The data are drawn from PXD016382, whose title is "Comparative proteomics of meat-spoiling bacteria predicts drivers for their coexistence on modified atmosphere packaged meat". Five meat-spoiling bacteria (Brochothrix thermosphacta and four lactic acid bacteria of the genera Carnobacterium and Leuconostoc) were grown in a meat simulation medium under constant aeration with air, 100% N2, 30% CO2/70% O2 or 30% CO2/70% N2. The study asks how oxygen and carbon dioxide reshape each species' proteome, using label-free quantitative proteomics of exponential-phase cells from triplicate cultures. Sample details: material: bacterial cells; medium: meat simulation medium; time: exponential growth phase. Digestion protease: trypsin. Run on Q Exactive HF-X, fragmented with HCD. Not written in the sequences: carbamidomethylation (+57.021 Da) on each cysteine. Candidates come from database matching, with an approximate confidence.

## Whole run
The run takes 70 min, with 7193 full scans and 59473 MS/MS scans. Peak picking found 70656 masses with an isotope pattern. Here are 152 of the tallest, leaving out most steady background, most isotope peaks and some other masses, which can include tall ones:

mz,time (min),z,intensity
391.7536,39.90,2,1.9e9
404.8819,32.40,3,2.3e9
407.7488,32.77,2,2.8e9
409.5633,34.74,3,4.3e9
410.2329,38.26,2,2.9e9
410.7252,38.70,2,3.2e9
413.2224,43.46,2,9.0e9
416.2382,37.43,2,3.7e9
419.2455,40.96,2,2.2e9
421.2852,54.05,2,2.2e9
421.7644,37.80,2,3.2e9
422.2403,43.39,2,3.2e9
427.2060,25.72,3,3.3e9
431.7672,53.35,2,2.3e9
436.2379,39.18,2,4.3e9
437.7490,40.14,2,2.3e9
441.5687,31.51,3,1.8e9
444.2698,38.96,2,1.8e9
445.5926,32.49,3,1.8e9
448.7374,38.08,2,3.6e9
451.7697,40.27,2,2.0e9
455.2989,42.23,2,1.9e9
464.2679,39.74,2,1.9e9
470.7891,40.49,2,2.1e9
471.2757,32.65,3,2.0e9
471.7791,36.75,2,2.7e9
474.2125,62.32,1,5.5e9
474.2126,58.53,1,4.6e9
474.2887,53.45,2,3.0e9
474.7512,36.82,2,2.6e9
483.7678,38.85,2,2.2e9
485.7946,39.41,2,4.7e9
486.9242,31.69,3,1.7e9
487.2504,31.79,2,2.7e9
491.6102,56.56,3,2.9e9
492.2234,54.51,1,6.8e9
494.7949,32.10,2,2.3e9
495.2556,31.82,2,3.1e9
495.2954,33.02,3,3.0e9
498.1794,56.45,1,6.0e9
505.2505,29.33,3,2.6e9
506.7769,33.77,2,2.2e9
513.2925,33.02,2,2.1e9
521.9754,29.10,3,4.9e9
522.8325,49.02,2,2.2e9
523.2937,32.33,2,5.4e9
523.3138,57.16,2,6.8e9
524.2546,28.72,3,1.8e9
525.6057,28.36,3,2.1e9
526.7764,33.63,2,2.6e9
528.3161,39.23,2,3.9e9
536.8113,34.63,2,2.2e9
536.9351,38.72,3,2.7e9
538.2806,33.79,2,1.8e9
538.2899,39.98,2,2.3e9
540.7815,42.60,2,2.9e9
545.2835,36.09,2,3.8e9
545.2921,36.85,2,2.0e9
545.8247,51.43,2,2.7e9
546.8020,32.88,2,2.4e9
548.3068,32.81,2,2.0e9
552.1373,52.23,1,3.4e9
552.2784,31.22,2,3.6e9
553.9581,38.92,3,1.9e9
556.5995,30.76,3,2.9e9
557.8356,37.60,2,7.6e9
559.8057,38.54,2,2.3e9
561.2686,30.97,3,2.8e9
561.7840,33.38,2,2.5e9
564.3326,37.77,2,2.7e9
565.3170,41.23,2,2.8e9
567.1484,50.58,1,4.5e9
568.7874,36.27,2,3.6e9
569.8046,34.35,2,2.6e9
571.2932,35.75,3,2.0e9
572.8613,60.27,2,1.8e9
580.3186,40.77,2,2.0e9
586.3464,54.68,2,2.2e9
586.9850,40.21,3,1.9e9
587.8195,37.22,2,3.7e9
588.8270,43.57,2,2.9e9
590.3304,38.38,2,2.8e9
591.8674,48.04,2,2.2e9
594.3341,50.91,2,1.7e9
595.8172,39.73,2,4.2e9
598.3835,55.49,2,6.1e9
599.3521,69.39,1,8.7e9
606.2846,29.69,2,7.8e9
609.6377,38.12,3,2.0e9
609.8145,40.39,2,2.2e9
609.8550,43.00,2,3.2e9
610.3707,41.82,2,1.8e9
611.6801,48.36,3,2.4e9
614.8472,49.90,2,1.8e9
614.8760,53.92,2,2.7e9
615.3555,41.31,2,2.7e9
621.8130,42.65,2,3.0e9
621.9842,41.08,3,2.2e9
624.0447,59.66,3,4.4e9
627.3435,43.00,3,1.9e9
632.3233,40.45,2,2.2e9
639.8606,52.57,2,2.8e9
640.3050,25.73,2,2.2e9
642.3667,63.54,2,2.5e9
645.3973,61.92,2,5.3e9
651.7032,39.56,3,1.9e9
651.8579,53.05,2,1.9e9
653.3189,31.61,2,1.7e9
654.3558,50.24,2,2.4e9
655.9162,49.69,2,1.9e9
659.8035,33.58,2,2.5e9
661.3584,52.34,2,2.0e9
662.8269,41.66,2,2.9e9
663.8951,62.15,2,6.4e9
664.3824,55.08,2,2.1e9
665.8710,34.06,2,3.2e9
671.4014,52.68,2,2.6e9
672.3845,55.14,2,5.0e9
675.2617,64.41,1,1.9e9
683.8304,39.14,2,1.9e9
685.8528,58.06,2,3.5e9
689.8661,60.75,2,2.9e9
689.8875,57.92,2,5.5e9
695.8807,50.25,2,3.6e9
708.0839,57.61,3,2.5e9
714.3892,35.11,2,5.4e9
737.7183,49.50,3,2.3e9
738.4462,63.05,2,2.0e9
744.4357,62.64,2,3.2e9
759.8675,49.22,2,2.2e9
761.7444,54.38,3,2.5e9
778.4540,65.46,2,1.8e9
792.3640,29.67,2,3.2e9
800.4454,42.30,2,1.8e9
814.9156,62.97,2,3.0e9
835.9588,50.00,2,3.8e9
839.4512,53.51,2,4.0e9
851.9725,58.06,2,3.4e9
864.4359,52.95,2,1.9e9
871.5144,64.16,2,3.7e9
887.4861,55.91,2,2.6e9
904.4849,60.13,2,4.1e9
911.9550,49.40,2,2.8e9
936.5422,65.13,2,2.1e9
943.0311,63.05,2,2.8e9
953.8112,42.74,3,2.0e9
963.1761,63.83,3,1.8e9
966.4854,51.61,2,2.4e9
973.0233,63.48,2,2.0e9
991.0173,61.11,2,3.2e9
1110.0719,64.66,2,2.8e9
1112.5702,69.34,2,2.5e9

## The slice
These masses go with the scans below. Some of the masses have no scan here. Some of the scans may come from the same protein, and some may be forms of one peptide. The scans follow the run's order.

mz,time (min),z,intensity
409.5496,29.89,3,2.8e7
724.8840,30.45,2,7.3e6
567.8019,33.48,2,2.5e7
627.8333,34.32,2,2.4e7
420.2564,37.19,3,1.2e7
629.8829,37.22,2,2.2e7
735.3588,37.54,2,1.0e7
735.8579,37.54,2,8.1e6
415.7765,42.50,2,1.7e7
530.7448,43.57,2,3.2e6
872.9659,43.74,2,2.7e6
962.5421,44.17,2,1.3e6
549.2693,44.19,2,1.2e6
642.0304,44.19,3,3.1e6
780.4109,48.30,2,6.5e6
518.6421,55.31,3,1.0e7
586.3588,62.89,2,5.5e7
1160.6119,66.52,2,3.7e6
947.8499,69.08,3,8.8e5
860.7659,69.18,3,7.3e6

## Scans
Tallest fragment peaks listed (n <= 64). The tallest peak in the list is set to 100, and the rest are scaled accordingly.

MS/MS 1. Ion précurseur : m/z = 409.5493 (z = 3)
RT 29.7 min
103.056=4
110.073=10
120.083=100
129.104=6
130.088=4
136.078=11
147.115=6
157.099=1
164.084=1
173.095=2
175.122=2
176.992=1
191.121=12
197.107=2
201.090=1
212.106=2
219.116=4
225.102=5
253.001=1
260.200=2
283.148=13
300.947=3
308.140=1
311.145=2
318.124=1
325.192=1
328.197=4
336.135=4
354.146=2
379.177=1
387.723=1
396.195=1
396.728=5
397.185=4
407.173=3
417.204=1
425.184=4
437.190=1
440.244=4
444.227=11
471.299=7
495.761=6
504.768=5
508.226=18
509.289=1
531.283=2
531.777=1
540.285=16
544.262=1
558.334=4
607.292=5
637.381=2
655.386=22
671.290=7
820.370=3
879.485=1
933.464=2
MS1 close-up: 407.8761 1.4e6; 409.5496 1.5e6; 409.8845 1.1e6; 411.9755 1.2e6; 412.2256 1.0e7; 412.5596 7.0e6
Likeliest peptide: FAESHPSPNLK [firm, 99%]
Source protein: Alpha/beta hydrolase (CKN69_11045, A0A7Z8G432)
Interpreted peaks: 147.115 is y1; 260.200 is y2; 471.299 is y4; 558.334 is y5; 655.386 is y6; 328.197 is y6++; 396.728 is y7++; 879.485 is y8; 440.244 is y8++; 504.768 is y9++; 540.285 is y10++; 219.116 is b2; 129.104 is y1-H2O; 130.088 is y1-NH3; 637.381 is y6-H2O; 387.723 is y7-H2O++; 495.761 is y9-H2O++; 531.283 is y10-H2O++; 531.777 is y10-NH3++; 191.121 is a2; 173.095 is internal AE-CO; 197.107 is internal SH-CO; 201.090 is internal AE; 212.106 is internal PN; 225.102 is internal SH; 325.192 is internal PNL; 336.135 is internal ESH-H2O; 354.146 is internal ESH; 396.195 is internal PSPN; 425.184 is internal AESH; 110.073 is H immonium; 120.083 is F immonium

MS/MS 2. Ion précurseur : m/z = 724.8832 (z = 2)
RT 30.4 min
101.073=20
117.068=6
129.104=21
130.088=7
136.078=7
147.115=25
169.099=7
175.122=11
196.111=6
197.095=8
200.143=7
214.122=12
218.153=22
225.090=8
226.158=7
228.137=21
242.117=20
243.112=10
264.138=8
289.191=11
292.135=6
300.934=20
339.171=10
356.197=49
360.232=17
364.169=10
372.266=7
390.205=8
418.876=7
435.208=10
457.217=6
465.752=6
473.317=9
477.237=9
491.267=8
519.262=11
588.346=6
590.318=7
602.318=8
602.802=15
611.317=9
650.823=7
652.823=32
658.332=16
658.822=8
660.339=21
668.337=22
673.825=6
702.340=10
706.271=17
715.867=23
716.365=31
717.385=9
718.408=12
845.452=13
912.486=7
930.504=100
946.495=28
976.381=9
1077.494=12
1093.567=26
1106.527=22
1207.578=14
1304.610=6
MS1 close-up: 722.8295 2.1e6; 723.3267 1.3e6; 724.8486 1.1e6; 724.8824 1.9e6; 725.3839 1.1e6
Likeliest peptide: LNQYPDKLSGGEK [firm, 99%]
Source protein: ABC transporter ATP-binding protein (MX635_10685, A0AAW8REE0)
Interpreted peaks: 147.115 is y1; 390.205 is y4; 477.237 is y5; 590.318 is y6; 930.504 is y9; 465.752 is y9++; 1093.567 is y10; 611.317 is y11++; 668.337 is y12++; 228.137 is b2; 356.197 is b3; 519.262 is b4; 129.104 is y1-H2O; 130.088 is y1-NH3; 912.486 is y9-H2O; 602.318 is y11-H2O++; 602.802 is y11-NH3++; 339.171 is b3-NH3; 200.143 is a2; 491.267 is a4; 716.365 is prec-NH3++; 243.112 is internal NQ; 264.138 is internal QY-CO; 292.135 is internal QY; 101.073 is Q immonium; 136.078 is Y immonium

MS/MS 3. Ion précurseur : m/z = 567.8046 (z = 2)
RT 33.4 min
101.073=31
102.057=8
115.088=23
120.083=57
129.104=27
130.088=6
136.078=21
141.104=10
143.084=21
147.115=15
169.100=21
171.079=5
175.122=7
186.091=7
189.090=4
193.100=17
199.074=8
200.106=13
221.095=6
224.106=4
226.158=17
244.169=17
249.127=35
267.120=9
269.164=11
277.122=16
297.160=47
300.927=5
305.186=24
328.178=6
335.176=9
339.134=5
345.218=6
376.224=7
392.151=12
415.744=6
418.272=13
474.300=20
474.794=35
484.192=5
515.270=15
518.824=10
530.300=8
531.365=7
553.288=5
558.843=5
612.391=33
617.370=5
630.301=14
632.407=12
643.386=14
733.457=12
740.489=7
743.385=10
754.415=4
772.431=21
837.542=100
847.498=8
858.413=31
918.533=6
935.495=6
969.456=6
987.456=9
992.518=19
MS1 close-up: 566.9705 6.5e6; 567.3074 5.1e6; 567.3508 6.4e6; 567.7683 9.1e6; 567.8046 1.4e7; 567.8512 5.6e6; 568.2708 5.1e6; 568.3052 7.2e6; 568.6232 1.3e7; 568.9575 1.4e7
Likeliest peptide: AAGYEINATPK [good, 90%]
Source protein: Transcription repressor NadR (CKN69_07945, A0A2R7ZZI5)
Interpreted peaks: 147.115 is y1; 244.169 is y2; 345.218 is y3; 530.300 is y5; 643.386 is y6; 772.431 is y7; 935.495 is y8; 992.518 is y9; 143.084 is b2; 200.106 is b3; 129.104 is y1-H2O; 130.088 is y1-NH3; 226.158 is y2-H2O; 754.415 is y7-H2O; 115.088 is a2; 102.057 is E immonium; 136.078 is Y immonium

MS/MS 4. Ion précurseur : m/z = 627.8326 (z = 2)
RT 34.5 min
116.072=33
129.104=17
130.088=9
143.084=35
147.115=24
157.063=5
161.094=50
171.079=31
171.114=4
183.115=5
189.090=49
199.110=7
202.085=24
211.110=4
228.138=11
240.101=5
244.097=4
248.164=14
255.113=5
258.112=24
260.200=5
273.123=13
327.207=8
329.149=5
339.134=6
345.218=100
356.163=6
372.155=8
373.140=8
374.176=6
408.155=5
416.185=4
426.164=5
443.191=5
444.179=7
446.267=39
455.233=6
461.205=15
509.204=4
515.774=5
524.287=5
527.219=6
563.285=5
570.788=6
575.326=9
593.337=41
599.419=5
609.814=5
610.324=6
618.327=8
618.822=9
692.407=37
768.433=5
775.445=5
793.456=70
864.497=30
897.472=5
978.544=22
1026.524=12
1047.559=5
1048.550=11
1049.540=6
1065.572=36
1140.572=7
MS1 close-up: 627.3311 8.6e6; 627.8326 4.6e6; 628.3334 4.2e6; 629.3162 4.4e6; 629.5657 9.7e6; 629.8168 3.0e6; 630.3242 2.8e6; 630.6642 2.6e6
Likeliest peptide: STSNATVFTPTK as its M+1 isotope [firm, 99%]
Source protein: Alpha/beta hydrolase (CKN69_11045, A0A7Z8G432)
Interpreted peaks: 147.115 is y1; 248.164 is y2; 345.218 is y3; 446.267 is y4; 593.337 is y5; 692.407 is y6; 793.456 is y7; 864.497 is y8; 978.544 is y9; 1065.572 is y10; 189.090 is b2; 461.205 is b5; 129.104 is y1-H2O; 130.088 is y1-NH3; 327.207 is y3-H2O; 575.326 is y5-H2O; 775.445 is y7-H2O; 1047.559 is y10-H2O; 1048.550 is y10-NH3; 524.287 is y10-H2O++; 171.079 is b2-H2O; 258.112 is b3-H2O; 372.155 is b4-H2O; 373.140 is b4-NH3; 443.191 is b5-H2O; 444.179 is b5-NH3; 161.094 is a2; 618.327 is prec-H2O++; 618.822 is prec-NH3++; 171.114 is internal TP-CO; 199.110 is internal TP; 202.085 is internal SN; 255.113 is internal SNA-H2O; 273.123 is internal SNA

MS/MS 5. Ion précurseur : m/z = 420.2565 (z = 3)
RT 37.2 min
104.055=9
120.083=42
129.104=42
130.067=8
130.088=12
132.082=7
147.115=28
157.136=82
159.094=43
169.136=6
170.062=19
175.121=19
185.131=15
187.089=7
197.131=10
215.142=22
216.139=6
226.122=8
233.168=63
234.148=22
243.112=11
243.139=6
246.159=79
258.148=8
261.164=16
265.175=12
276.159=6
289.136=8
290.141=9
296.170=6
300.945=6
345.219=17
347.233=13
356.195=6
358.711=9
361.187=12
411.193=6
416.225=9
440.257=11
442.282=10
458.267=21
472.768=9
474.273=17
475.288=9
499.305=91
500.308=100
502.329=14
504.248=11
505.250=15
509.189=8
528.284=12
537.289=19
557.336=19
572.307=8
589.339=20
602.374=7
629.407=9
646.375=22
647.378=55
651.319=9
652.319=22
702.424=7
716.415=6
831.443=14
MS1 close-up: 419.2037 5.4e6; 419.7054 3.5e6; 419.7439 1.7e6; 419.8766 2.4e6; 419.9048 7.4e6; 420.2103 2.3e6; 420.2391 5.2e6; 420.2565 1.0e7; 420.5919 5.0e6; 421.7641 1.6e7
Likeliest peptide: TDKLVLNQISK [good, 90%]
Source protein: ABC transporter ATP-binding protein (MX635_10685, A0AAW8REE0)
Interpreted peaks: 147.115 is y1; 234.148 is y2; 347.233 is y3; 589.339 is y5; 702.424 is y6; 458.267 is b4; 557.336 is b5; 129.104 is y1-H2O; 130.088 is y1-NH3; 216.139 is y2-H2O; 572.307 is y5-NH3; 440.257 is b4-H2O

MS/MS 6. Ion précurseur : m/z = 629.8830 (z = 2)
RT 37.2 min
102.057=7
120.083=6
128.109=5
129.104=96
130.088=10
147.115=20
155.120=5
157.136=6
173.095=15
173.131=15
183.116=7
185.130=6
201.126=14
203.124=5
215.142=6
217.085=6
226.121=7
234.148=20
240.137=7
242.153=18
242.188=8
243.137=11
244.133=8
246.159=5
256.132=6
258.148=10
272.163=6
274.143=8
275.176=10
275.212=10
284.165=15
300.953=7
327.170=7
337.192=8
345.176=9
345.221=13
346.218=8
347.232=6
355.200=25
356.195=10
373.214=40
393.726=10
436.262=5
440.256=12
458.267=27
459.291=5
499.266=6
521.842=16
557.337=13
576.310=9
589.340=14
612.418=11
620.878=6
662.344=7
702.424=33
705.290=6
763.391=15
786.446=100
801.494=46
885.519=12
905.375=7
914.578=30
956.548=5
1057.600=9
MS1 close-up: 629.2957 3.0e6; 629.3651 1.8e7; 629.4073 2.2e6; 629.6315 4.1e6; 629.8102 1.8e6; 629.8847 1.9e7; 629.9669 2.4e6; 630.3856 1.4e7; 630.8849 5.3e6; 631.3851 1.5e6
The same neutral mass as scan 5, at another charge and at about the same time. Shared peaks include scan 5's b4, b5, y1, y2, y3, y5 and y6.
Likeliest peptide: TDKLVLNQISK [firm, 99%]
Source protein: ABC transporter ATP-binding protein (MX635_10685, A0AAW8REE0)
Interpreted peaks: 147.115 is y1; 234.148 is y2; 347.232 is y3; 589.340 is y5; 702.424 is y6; 801.494 is y7; 914.578 is y8; 521.842 is y9++; 217.085 is b2; 458.267 is b4; 557.337 is b5; 129.104 is y1-H2O; 130.088 is y1-NH3; 327.170 is b3-H2O; 440.256 is b4-H2O; 620.878 is prec-H2O++; 356.195 is internal LNQ
Apparently also in the isolation window: VTTAVPLTEAQK/2 at m/z 629.36, with 201.126 is b2; 275.176 is y2; 373.214 is b4; 576.310 is y5; 786.446 is y7; 885.519 is y8; 956.548 is y9; 1057.600 is y10

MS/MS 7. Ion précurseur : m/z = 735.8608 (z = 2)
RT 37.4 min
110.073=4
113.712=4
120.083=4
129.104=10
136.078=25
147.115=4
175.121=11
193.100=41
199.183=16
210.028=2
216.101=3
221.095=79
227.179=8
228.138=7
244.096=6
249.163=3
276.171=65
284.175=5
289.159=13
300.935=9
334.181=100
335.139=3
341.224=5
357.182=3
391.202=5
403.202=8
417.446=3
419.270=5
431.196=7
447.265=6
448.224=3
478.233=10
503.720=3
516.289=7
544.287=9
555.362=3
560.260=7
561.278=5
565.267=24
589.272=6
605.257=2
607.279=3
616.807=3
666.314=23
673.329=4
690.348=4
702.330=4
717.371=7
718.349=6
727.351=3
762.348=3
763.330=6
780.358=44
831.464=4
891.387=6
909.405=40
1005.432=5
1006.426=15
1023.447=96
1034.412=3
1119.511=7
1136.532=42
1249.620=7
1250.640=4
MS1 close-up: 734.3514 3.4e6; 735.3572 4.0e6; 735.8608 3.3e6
Likeliest peptide: GYLLNENTSSDTR as its M+1 isotope [firm, 99%]
Source protein: Transcription repressor NadR (CKN69_07945, A0A2R7ZZI5)
Interpreted peaks: 175.121 is y1; 276.171 is y2; 391.202 is y3; 478.233 is y4; 565.267 is y5; 666.314 is y6; 780.358 is y7; 909.405 is y8; 1023.447 is y9; 1136.532 is y10; 1249.620 is y11; 221.095 is b2; 334.181 is b3; 447.265 is b4; 690.348 is b6; 762.348 is y7-H2O; 763.330 is y7-NH3; 891.387 is y8-H2O; 1005.432 is y9-H2O; 1006.426 is y9-NH3; 1119.511 is y10-NH3; 560.260 is y10-NH3++; 544.287 is b5-NH3; 673.329 is b6-NH3; 193.100 is a2; 419.270 is a4; 199.183 is internal LL-CO; 216.101 is internal NT; 227.179 is internal LL; 228.138 is internal LN; 244.096 is internal NE; 341.224 is internal LLN; 357.182 is internal LNE; 136.078 is Y immonium

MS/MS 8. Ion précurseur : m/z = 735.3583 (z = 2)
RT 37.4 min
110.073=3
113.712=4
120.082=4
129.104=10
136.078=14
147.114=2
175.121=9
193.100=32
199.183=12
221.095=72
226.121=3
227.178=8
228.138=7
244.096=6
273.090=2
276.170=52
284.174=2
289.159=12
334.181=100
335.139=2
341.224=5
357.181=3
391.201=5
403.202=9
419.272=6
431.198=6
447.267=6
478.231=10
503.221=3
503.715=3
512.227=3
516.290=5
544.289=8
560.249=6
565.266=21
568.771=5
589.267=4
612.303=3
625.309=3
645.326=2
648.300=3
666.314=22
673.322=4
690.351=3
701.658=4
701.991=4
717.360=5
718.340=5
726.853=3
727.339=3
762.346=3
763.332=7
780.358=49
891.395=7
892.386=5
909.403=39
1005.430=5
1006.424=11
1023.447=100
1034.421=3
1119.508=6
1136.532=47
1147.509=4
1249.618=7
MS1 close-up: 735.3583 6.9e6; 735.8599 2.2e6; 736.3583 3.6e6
Likeliest peptide: GYLLNENTSSDTR [firm, 99%]
Source protein: Transcription repressor NadR (CKN69_07945, A0A2R7ZZI5)
Interpreted peaks: 175.121 is y1; 276.170 is y2; 391.201 is y3; 478.231 is y4; 565.266 is y5; 666.314 is y6; 780.358 is y7; 909.403 is y8; 1023.447 is y9; 512.227 is y9++; 1136.532 is y10; 568.771 is y10++; 1249.618 is y11; 625.309 is y11++; 221.095 is b2; 334.181 is b3; 447.267 is b4; 690.351 is b6; 648.300 is y6-H2O; 762.346 is y7-H2O; 763.332 is y7-NH3; 891.395 is y8-H2O; 1005.430 is y9-H2O; 1006.424 is y9-NH3; 503.221 is y9-H2O++; 503.715 is y9-NH3++; 1119.508 is y10-NH3; 544.289 is b5-NH3; 673.322 is b6-NH3; 193.100 is a2; 419.272 is a4; 199.183 is internal LL-CO; 227.178 is internal LL; 228.138 is internal LN; 244.096 is internal NE; 341.224 is internal LLN; 357.181 is internal LNE; 136.078 is Y immonium

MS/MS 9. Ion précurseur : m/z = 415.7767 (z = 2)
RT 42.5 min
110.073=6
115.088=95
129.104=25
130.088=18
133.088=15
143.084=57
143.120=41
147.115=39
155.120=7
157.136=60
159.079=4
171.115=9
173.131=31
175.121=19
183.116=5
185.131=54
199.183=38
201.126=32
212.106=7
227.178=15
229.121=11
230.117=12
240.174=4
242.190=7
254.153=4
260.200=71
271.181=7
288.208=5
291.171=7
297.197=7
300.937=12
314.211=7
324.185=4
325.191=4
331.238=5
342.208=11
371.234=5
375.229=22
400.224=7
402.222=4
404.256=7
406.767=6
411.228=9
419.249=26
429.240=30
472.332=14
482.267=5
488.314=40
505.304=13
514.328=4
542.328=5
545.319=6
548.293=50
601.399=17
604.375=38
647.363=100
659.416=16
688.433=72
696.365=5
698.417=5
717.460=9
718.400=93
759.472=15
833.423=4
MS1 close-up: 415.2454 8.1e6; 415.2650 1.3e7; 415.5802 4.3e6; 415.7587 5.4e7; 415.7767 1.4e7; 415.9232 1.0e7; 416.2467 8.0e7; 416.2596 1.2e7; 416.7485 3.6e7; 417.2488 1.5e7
Likeliest peptide: LLVTLGSK [good, 90%]
Source protein: Ribokinase (rbsK, A0A7Z8CX20)
Interpreted peaks: 147.115 is y1; 291.171 is y3; 404.256 is y4; 505.304 is y5; 604.375 is y6; 717.460 is y7; 227.178 is b2; 129.104 is y1-H2O; 130.088 is y1-NH3; 199.183 is a2; 406.767 is prec-H2O++
Apparently also in the isolation window: AASLIDIK/2 at m/z 415.76, with 143.084 is b2; 230.117 is b3; 260.200 is y2; 375.229 is y3; 488.314 is y4; 601.399 is y5; 688.433 is y6; 759.472 is y7

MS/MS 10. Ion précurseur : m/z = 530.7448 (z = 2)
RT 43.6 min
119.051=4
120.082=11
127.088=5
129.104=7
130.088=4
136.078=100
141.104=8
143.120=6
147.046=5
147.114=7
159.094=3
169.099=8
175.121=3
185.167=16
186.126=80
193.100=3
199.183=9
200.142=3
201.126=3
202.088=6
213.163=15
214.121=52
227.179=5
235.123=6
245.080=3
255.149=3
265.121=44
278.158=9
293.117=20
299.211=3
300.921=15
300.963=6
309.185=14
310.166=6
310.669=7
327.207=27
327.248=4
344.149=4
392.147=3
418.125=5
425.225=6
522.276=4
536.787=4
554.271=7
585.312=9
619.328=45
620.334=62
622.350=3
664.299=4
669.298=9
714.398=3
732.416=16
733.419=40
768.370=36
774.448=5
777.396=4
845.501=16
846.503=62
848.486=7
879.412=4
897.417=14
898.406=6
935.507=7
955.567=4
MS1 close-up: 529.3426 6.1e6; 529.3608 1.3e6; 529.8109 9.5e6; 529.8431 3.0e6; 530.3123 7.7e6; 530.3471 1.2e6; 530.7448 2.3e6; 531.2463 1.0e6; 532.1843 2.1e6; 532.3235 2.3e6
Likeliest peptide: YEVDEFMK [firm, 99%]
Source protein: Transcription repressor NadR (CKN69_07945, A0A2R7ZZI5)
Interpreted peaks: 147.114 is y1; 278.158 is y2; 425.225 is y3; 554.271 is y4; 669.298 is y5; 768.370 is y6; 897.417 is y7; 293.117 is b2; 129.104 is y1-H2O; 130.088 is y1-NH3; 879.412 is y7-H2O; 265.121 is a2; 344.149 is internal EVD; 392.147 is internal DEF; 120.082 is F immonium; 136.078 is Y immonium

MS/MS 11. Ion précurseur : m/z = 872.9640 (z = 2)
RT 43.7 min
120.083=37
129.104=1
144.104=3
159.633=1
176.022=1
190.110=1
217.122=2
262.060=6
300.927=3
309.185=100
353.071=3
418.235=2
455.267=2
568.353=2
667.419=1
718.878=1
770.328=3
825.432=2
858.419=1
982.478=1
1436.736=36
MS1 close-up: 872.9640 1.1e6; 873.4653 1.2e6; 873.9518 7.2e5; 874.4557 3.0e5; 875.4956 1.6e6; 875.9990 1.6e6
Likeliest peptide: no confident match

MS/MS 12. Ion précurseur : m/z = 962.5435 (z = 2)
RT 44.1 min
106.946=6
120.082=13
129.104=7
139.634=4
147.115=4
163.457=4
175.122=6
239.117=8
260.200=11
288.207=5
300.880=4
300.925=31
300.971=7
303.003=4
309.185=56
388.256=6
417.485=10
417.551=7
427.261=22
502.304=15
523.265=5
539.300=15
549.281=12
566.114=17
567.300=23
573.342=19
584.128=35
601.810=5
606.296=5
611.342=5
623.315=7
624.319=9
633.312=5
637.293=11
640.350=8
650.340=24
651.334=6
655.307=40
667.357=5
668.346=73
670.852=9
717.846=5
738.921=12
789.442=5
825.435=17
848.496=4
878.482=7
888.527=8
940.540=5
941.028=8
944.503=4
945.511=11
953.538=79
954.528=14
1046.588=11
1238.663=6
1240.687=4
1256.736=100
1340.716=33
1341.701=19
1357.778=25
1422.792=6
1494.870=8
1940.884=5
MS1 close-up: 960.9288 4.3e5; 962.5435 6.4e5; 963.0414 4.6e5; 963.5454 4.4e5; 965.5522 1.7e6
Likeliest peptide: LTNTHTPISATTIANQLK [firm, 99%]
Source protein: Transcription repressor NadR (CKN69_07945, A0A2R7ZZI5)
Interpreted peaks: 147.115 is y1; 260.200 is y2; 388.256 is y3; 502.304 is y4; 573.342 is y5; 888.527 is y8; 1046.588 is y10; 1256.736 is y12; 1357.778 is y13; 567.300 is b5; 668.346 is b6; 878.482 is b8; 1238.663 is b12; 1422.792 is b14; 129.104 is y1-H2O; 738.921 is y14-H2O++; 789.442 is y15-H2O++; 549.281 is b5-H2O; 650.340 is b6-H2O; 539.300 is a5; 640.350 is a6; 953.538 is prec-H2O++; 239.117 is internal TH

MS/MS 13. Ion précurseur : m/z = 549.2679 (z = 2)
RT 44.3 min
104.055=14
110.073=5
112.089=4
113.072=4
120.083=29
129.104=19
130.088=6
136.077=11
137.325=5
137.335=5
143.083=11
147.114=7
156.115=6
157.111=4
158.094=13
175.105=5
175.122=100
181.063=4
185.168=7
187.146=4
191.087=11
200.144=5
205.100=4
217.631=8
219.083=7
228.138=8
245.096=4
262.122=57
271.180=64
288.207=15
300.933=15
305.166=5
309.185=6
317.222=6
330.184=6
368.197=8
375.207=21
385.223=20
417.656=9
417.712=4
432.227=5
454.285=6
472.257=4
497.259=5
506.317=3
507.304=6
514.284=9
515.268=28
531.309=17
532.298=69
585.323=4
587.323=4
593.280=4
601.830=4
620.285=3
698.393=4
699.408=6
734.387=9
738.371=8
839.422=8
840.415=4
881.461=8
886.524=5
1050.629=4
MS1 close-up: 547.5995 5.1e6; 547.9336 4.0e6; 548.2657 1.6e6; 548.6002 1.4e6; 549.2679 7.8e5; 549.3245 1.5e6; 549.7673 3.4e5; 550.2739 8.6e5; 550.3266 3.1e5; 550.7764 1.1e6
Likeliest peptide: none found

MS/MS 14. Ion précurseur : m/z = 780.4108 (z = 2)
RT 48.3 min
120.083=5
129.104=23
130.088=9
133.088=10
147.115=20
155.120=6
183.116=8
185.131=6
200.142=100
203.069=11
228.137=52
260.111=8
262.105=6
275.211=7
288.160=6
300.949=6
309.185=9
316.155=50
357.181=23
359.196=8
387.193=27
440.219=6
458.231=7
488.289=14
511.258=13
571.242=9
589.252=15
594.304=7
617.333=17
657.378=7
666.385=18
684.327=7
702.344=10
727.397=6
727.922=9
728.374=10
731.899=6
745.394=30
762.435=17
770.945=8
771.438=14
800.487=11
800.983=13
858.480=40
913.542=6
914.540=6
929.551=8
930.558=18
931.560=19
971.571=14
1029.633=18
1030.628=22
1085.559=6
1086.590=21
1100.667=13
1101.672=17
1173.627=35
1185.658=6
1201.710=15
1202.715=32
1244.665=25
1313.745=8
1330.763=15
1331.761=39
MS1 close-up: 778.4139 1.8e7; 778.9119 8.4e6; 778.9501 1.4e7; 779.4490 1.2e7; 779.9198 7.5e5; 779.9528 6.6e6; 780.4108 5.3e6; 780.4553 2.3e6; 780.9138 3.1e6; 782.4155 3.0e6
Likeliest peptide: SDIASDIIQENNIK [firm, 99%]
Source protein: Alpha/beta hydrolase (CKN69_11045, A0A7Z8G432)
Interpreted peaks: 147.115 is y1; 488.289 is y4; 617.333 is y5; 745.394 is y6; 858.480 is y7; 971.571 is y8; 1086.590 is y9; 1173.627 is y10; 1244.665 is y11; 203.069 is b2; 316.155 is b3; 387.193 is b4; 589.252 is b6; 702.344 is b7; 129.104 is y1-H2O; 130.088 is y1-NH3; 728.374 is y13-NH3++; 571.242 is b6-H2O; 684.327 is b7-H2O; 288.160 is a3; 359.196 is a4

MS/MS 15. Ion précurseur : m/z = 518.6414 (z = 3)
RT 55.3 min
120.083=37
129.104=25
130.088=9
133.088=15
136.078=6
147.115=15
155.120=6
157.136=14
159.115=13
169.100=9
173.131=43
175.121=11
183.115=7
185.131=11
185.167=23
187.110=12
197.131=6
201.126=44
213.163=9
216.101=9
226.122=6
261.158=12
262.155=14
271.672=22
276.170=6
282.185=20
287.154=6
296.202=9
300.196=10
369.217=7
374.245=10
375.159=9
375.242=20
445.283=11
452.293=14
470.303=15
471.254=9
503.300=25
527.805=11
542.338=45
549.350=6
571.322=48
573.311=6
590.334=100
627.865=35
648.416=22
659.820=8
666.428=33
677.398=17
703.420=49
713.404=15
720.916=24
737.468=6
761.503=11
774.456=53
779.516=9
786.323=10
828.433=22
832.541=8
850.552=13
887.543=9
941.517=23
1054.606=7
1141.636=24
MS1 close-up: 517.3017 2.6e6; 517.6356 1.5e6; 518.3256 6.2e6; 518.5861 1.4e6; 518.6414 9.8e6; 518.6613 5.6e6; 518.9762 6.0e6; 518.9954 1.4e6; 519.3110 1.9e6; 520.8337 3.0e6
Likeliest peptide: ELEVPVIALSQLSR [firm, 99%]
Source protein: Replicative DNA helicase (dnaC, A0A1D2LGJ3, Brochothrix thermosphacta)
Interpreted peaks: 175.121 is y1; 262.155 is y2; 375.242 is y3; 503.300 is y4; 590.334 is y5; 703.420 is y6; 774.456 is y7; 887.543 is y8; 542.338 is y10++; 471.254 is b4; 573.311 is y5-NH3; 287.154 is y5-NH3++; 296.202 is internal VPV

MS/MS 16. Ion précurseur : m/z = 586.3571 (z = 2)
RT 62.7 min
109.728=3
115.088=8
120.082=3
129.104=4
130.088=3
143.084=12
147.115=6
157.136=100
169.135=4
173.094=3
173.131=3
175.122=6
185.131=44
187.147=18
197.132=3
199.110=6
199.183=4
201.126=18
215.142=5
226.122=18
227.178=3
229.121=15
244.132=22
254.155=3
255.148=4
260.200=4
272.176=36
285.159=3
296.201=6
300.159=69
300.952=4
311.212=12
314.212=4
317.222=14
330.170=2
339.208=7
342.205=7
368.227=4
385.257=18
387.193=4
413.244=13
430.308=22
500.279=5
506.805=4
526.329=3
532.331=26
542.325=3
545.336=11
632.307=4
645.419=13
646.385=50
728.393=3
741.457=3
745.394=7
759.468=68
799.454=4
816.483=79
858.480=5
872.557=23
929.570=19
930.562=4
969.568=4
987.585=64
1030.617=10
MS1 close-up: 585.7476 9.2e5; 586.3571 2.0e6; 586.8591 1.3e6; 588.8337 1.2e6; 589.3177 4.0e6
Likeliest peptide: ALDLLTDLGLK [firm, 99%]
Source protein: ABC transporter ATP-binding protein (MX635_10685, A0AAW8REE0)
Interpreted peaks: 147.115 is y1; 260.200 is y2; 317.222 is y3; 430.308 is y4; 545.336 is y5; 646.385 is y6; 759.468 is y7; 872.557 is y8; 987.585 is y9; 185.131 is b2; 300.159 is b3; 413.244 is b4; 526.329 is b5; 129.104 is y1-H2O; 130.088 is y1-NH3; 741.457 is y7-H2O; 969.568 is y9-H2O; 542.325 is y10-NH3++; 157.136 is a2; 187.147 is internal LT-CO; 197.132 is internal LT-H2O; 199.183 is internal LL-CO; 201.126 is internal LD-CO; 215.142 is internal LT; 227.178 is internal LL; 229.121 is internal LD; 330.170 is internal LTD; 342.205 is internal LDL; 387.193 is internal TDLG

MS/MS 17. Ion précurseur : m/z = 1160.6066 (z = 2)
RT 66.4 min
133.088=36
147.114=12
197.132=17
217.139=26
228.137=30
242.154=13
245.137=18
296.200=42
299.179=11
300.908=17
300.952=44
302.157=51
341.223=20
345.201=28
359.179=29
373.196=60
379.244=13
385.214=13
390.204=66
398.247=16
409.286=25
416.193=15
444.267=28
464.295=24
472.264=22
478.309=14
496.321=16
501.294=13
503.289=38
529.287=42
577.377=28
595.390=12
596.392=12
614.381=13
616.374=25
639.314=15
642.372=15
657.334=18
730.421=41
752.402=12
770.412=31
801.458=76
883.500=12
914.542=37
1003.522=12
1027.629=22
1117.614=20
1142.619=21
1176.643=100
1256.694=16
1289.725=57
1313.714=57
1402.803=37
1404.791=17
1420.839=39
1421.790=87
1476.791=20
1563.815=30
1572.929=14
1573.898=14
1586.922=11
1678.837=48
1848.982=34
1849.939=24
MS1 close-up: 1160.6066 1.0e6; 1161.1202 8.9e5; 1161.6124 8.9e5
Likeliest peptide: MIGAVGIDSYGNDIIANLINEK [good, 90%]
Source protein: Ribokinase (rbsK, A0A7Z8CX20)
Interpreted peaks: 147.114 is y1; 390.204 is y3; 503.289 is y4; 616.374 is y5; 730.421 is y6; 801.458 is y7; 914.542 is y8; 1027.629 is y9; 1256.694 is y11; 1313.714 is y12; 1476.791 is y13; 1563.815 is y14; 1678.837 is y15; 245.137 is b2; 302.157 is b3; 373.196 is b4; 472.264 is b5; 529.287 is b6; 642.372 is b7; 217.139 is a2; 345.201 is a4; 444.267 is a5; 501.294 is a6; 614.381 is a7; 228.137 is internal NL; 242.154 is internal IGA; 341.223 is internal NLI; 385.214 is internal VGID

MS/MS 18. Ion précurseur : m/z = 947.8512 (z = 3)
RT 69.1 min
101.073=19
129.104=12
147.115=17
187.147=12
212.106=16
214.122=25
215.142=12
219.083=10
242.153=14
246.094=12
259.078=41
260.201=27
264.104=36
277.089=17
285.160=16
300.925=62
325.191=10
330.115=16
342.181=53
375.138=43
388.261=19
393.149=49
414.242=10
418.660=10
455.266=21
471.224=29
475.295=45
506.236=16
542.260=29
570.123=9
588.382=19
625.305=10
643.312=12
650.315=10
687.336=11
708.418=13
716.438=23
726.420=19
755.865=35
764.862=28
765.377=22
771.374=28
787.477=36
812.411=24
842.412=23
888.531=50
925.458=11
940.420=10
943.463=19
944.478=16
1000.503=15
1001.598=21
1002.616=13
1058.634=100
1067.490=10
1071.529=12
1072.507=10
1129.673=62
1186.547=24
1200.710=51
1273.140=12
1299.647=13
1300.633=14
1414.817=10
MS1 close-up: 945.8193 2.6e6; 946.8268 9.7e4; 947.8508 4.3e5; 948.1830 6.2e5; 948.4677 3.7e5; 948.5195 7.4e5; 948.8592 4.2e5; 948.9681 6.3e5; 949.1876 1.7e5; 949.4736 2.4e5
Likeliest peptide: none found

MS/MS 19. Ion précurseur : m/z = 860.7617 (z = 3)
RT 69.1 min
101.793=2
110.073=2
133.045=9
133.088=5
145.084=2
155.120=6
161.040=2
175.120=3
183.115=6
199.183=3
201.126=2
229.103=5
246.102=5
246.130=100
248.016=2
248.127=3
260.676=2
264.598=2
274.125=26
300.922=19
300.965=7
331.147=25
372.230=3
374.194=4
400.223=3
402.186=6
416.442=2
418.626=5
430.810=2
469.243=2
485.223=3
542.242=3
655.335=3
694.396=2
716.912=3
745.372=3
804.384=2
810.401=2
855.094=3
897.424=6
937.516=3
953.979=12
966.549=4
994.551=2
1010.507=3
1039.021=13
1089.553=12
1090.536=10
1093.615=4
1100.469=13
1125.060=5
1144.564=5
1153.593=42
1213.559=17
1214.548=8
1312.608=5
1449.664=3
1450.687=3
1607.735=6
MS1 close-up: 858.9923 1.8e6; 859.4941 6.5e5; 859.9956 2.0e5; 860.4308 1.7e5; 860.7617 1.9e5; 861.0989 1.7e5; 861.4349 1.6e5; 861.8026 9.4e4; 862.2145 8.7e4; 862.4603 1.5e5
Likeliest peptide: no peptide assigned

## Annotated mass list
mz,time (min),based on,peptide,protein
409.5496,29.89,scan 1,FAESHPSPNLK,Alpha/beta hydrolase (A0A7Z8G432)
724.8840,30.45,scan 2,LNQYPDKLSGGEK,ABC transporter ATP-binding protein (A0AAW8REE0)
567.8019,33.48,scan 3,AAGYEINATPK,Transcription repressor NadR (A0A2R7ZZI5)
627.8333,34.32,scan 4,STSNATVFTPTK as its M+1 isotope,Alpha/beta hydrolase (A0A7Z8G432)
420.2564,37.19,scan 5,TDKLVLNQISK,ABC transporter ATP-binding protein (A0AAW8REE0)
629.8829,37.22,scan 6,TDKLVLNQISK,ABC transporter ATP-binding protein (A0AAW8REE0)
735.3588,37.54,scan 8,GYLLNENTSSDTR,Transcription repressor NadR (A0A2R7ZZI5)
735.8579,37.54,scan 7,GYLLNENTSSDTR as its M+1 isotope,Transcription repressor NadR (A0A2R7ZZI5)
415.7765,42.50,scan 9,LLVTLGSK,rbsK
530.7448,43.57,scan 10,YEVDEFMK,Transcription repressor NadR (A0A2R7ZZI5)
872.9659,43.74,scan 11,unknown,-
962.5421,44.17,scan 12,LTNTHTPISATTIANQLK,Transcription repressor NadR (A0A2R7ZZI5)
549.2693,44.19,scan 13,unknown,-
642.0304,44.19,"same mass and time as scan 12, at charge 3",LTNTHTPISATTIANQLK,Transcription repressor NadR (A0A2R7ZZI5)
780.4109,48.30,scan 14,SDIASDIIQENNIK,Alpha/beta hydrolase (A0A7Z8G432)
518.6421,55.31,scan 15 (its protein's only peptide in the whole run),ELEVPVIALSQLSR,dnaC (rests on one peptide)
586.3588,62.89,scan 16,ALDLLTDLGLK,ABC transporter ATP-binding protein (A0AAW8REE0)
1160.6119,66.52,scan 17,MIGAVGIDSYGNDIIANLINEK,rbsK
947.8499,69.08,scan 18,unknown,-
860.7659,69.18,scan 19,unknown,-

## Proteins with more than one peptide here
- Scans 1, 4 and 14: 3 peptides of Alpha/beta hydrolase (CKN69_11045, A0A7Z8G432). These scans cover residues 51-62, 111-124 and 141-151 of its 249 residues.
- Scans 2, 5, 6 and 16: 3 peptides of ABC transporter ATP-binding protein (MX635_10685, A0AAW8REE0). These scans cover residues 2-12, 124-134 and 137-149 of its 224 residues.
- Scans 3, 7, 8, 10 and 12: 4 peptides of Transcription repressor NadR (CKN69_07945, A0A2R7ZZI5). These scans cover residues 14-31, 46-69 and 120-127 of its 173 residues.
- Scans 9 and 17: 2 peptides of Ribokinase (rbsK, A0A7Z8CX20). These scans cover residues 57-78 and 207-214 of its 301 residues.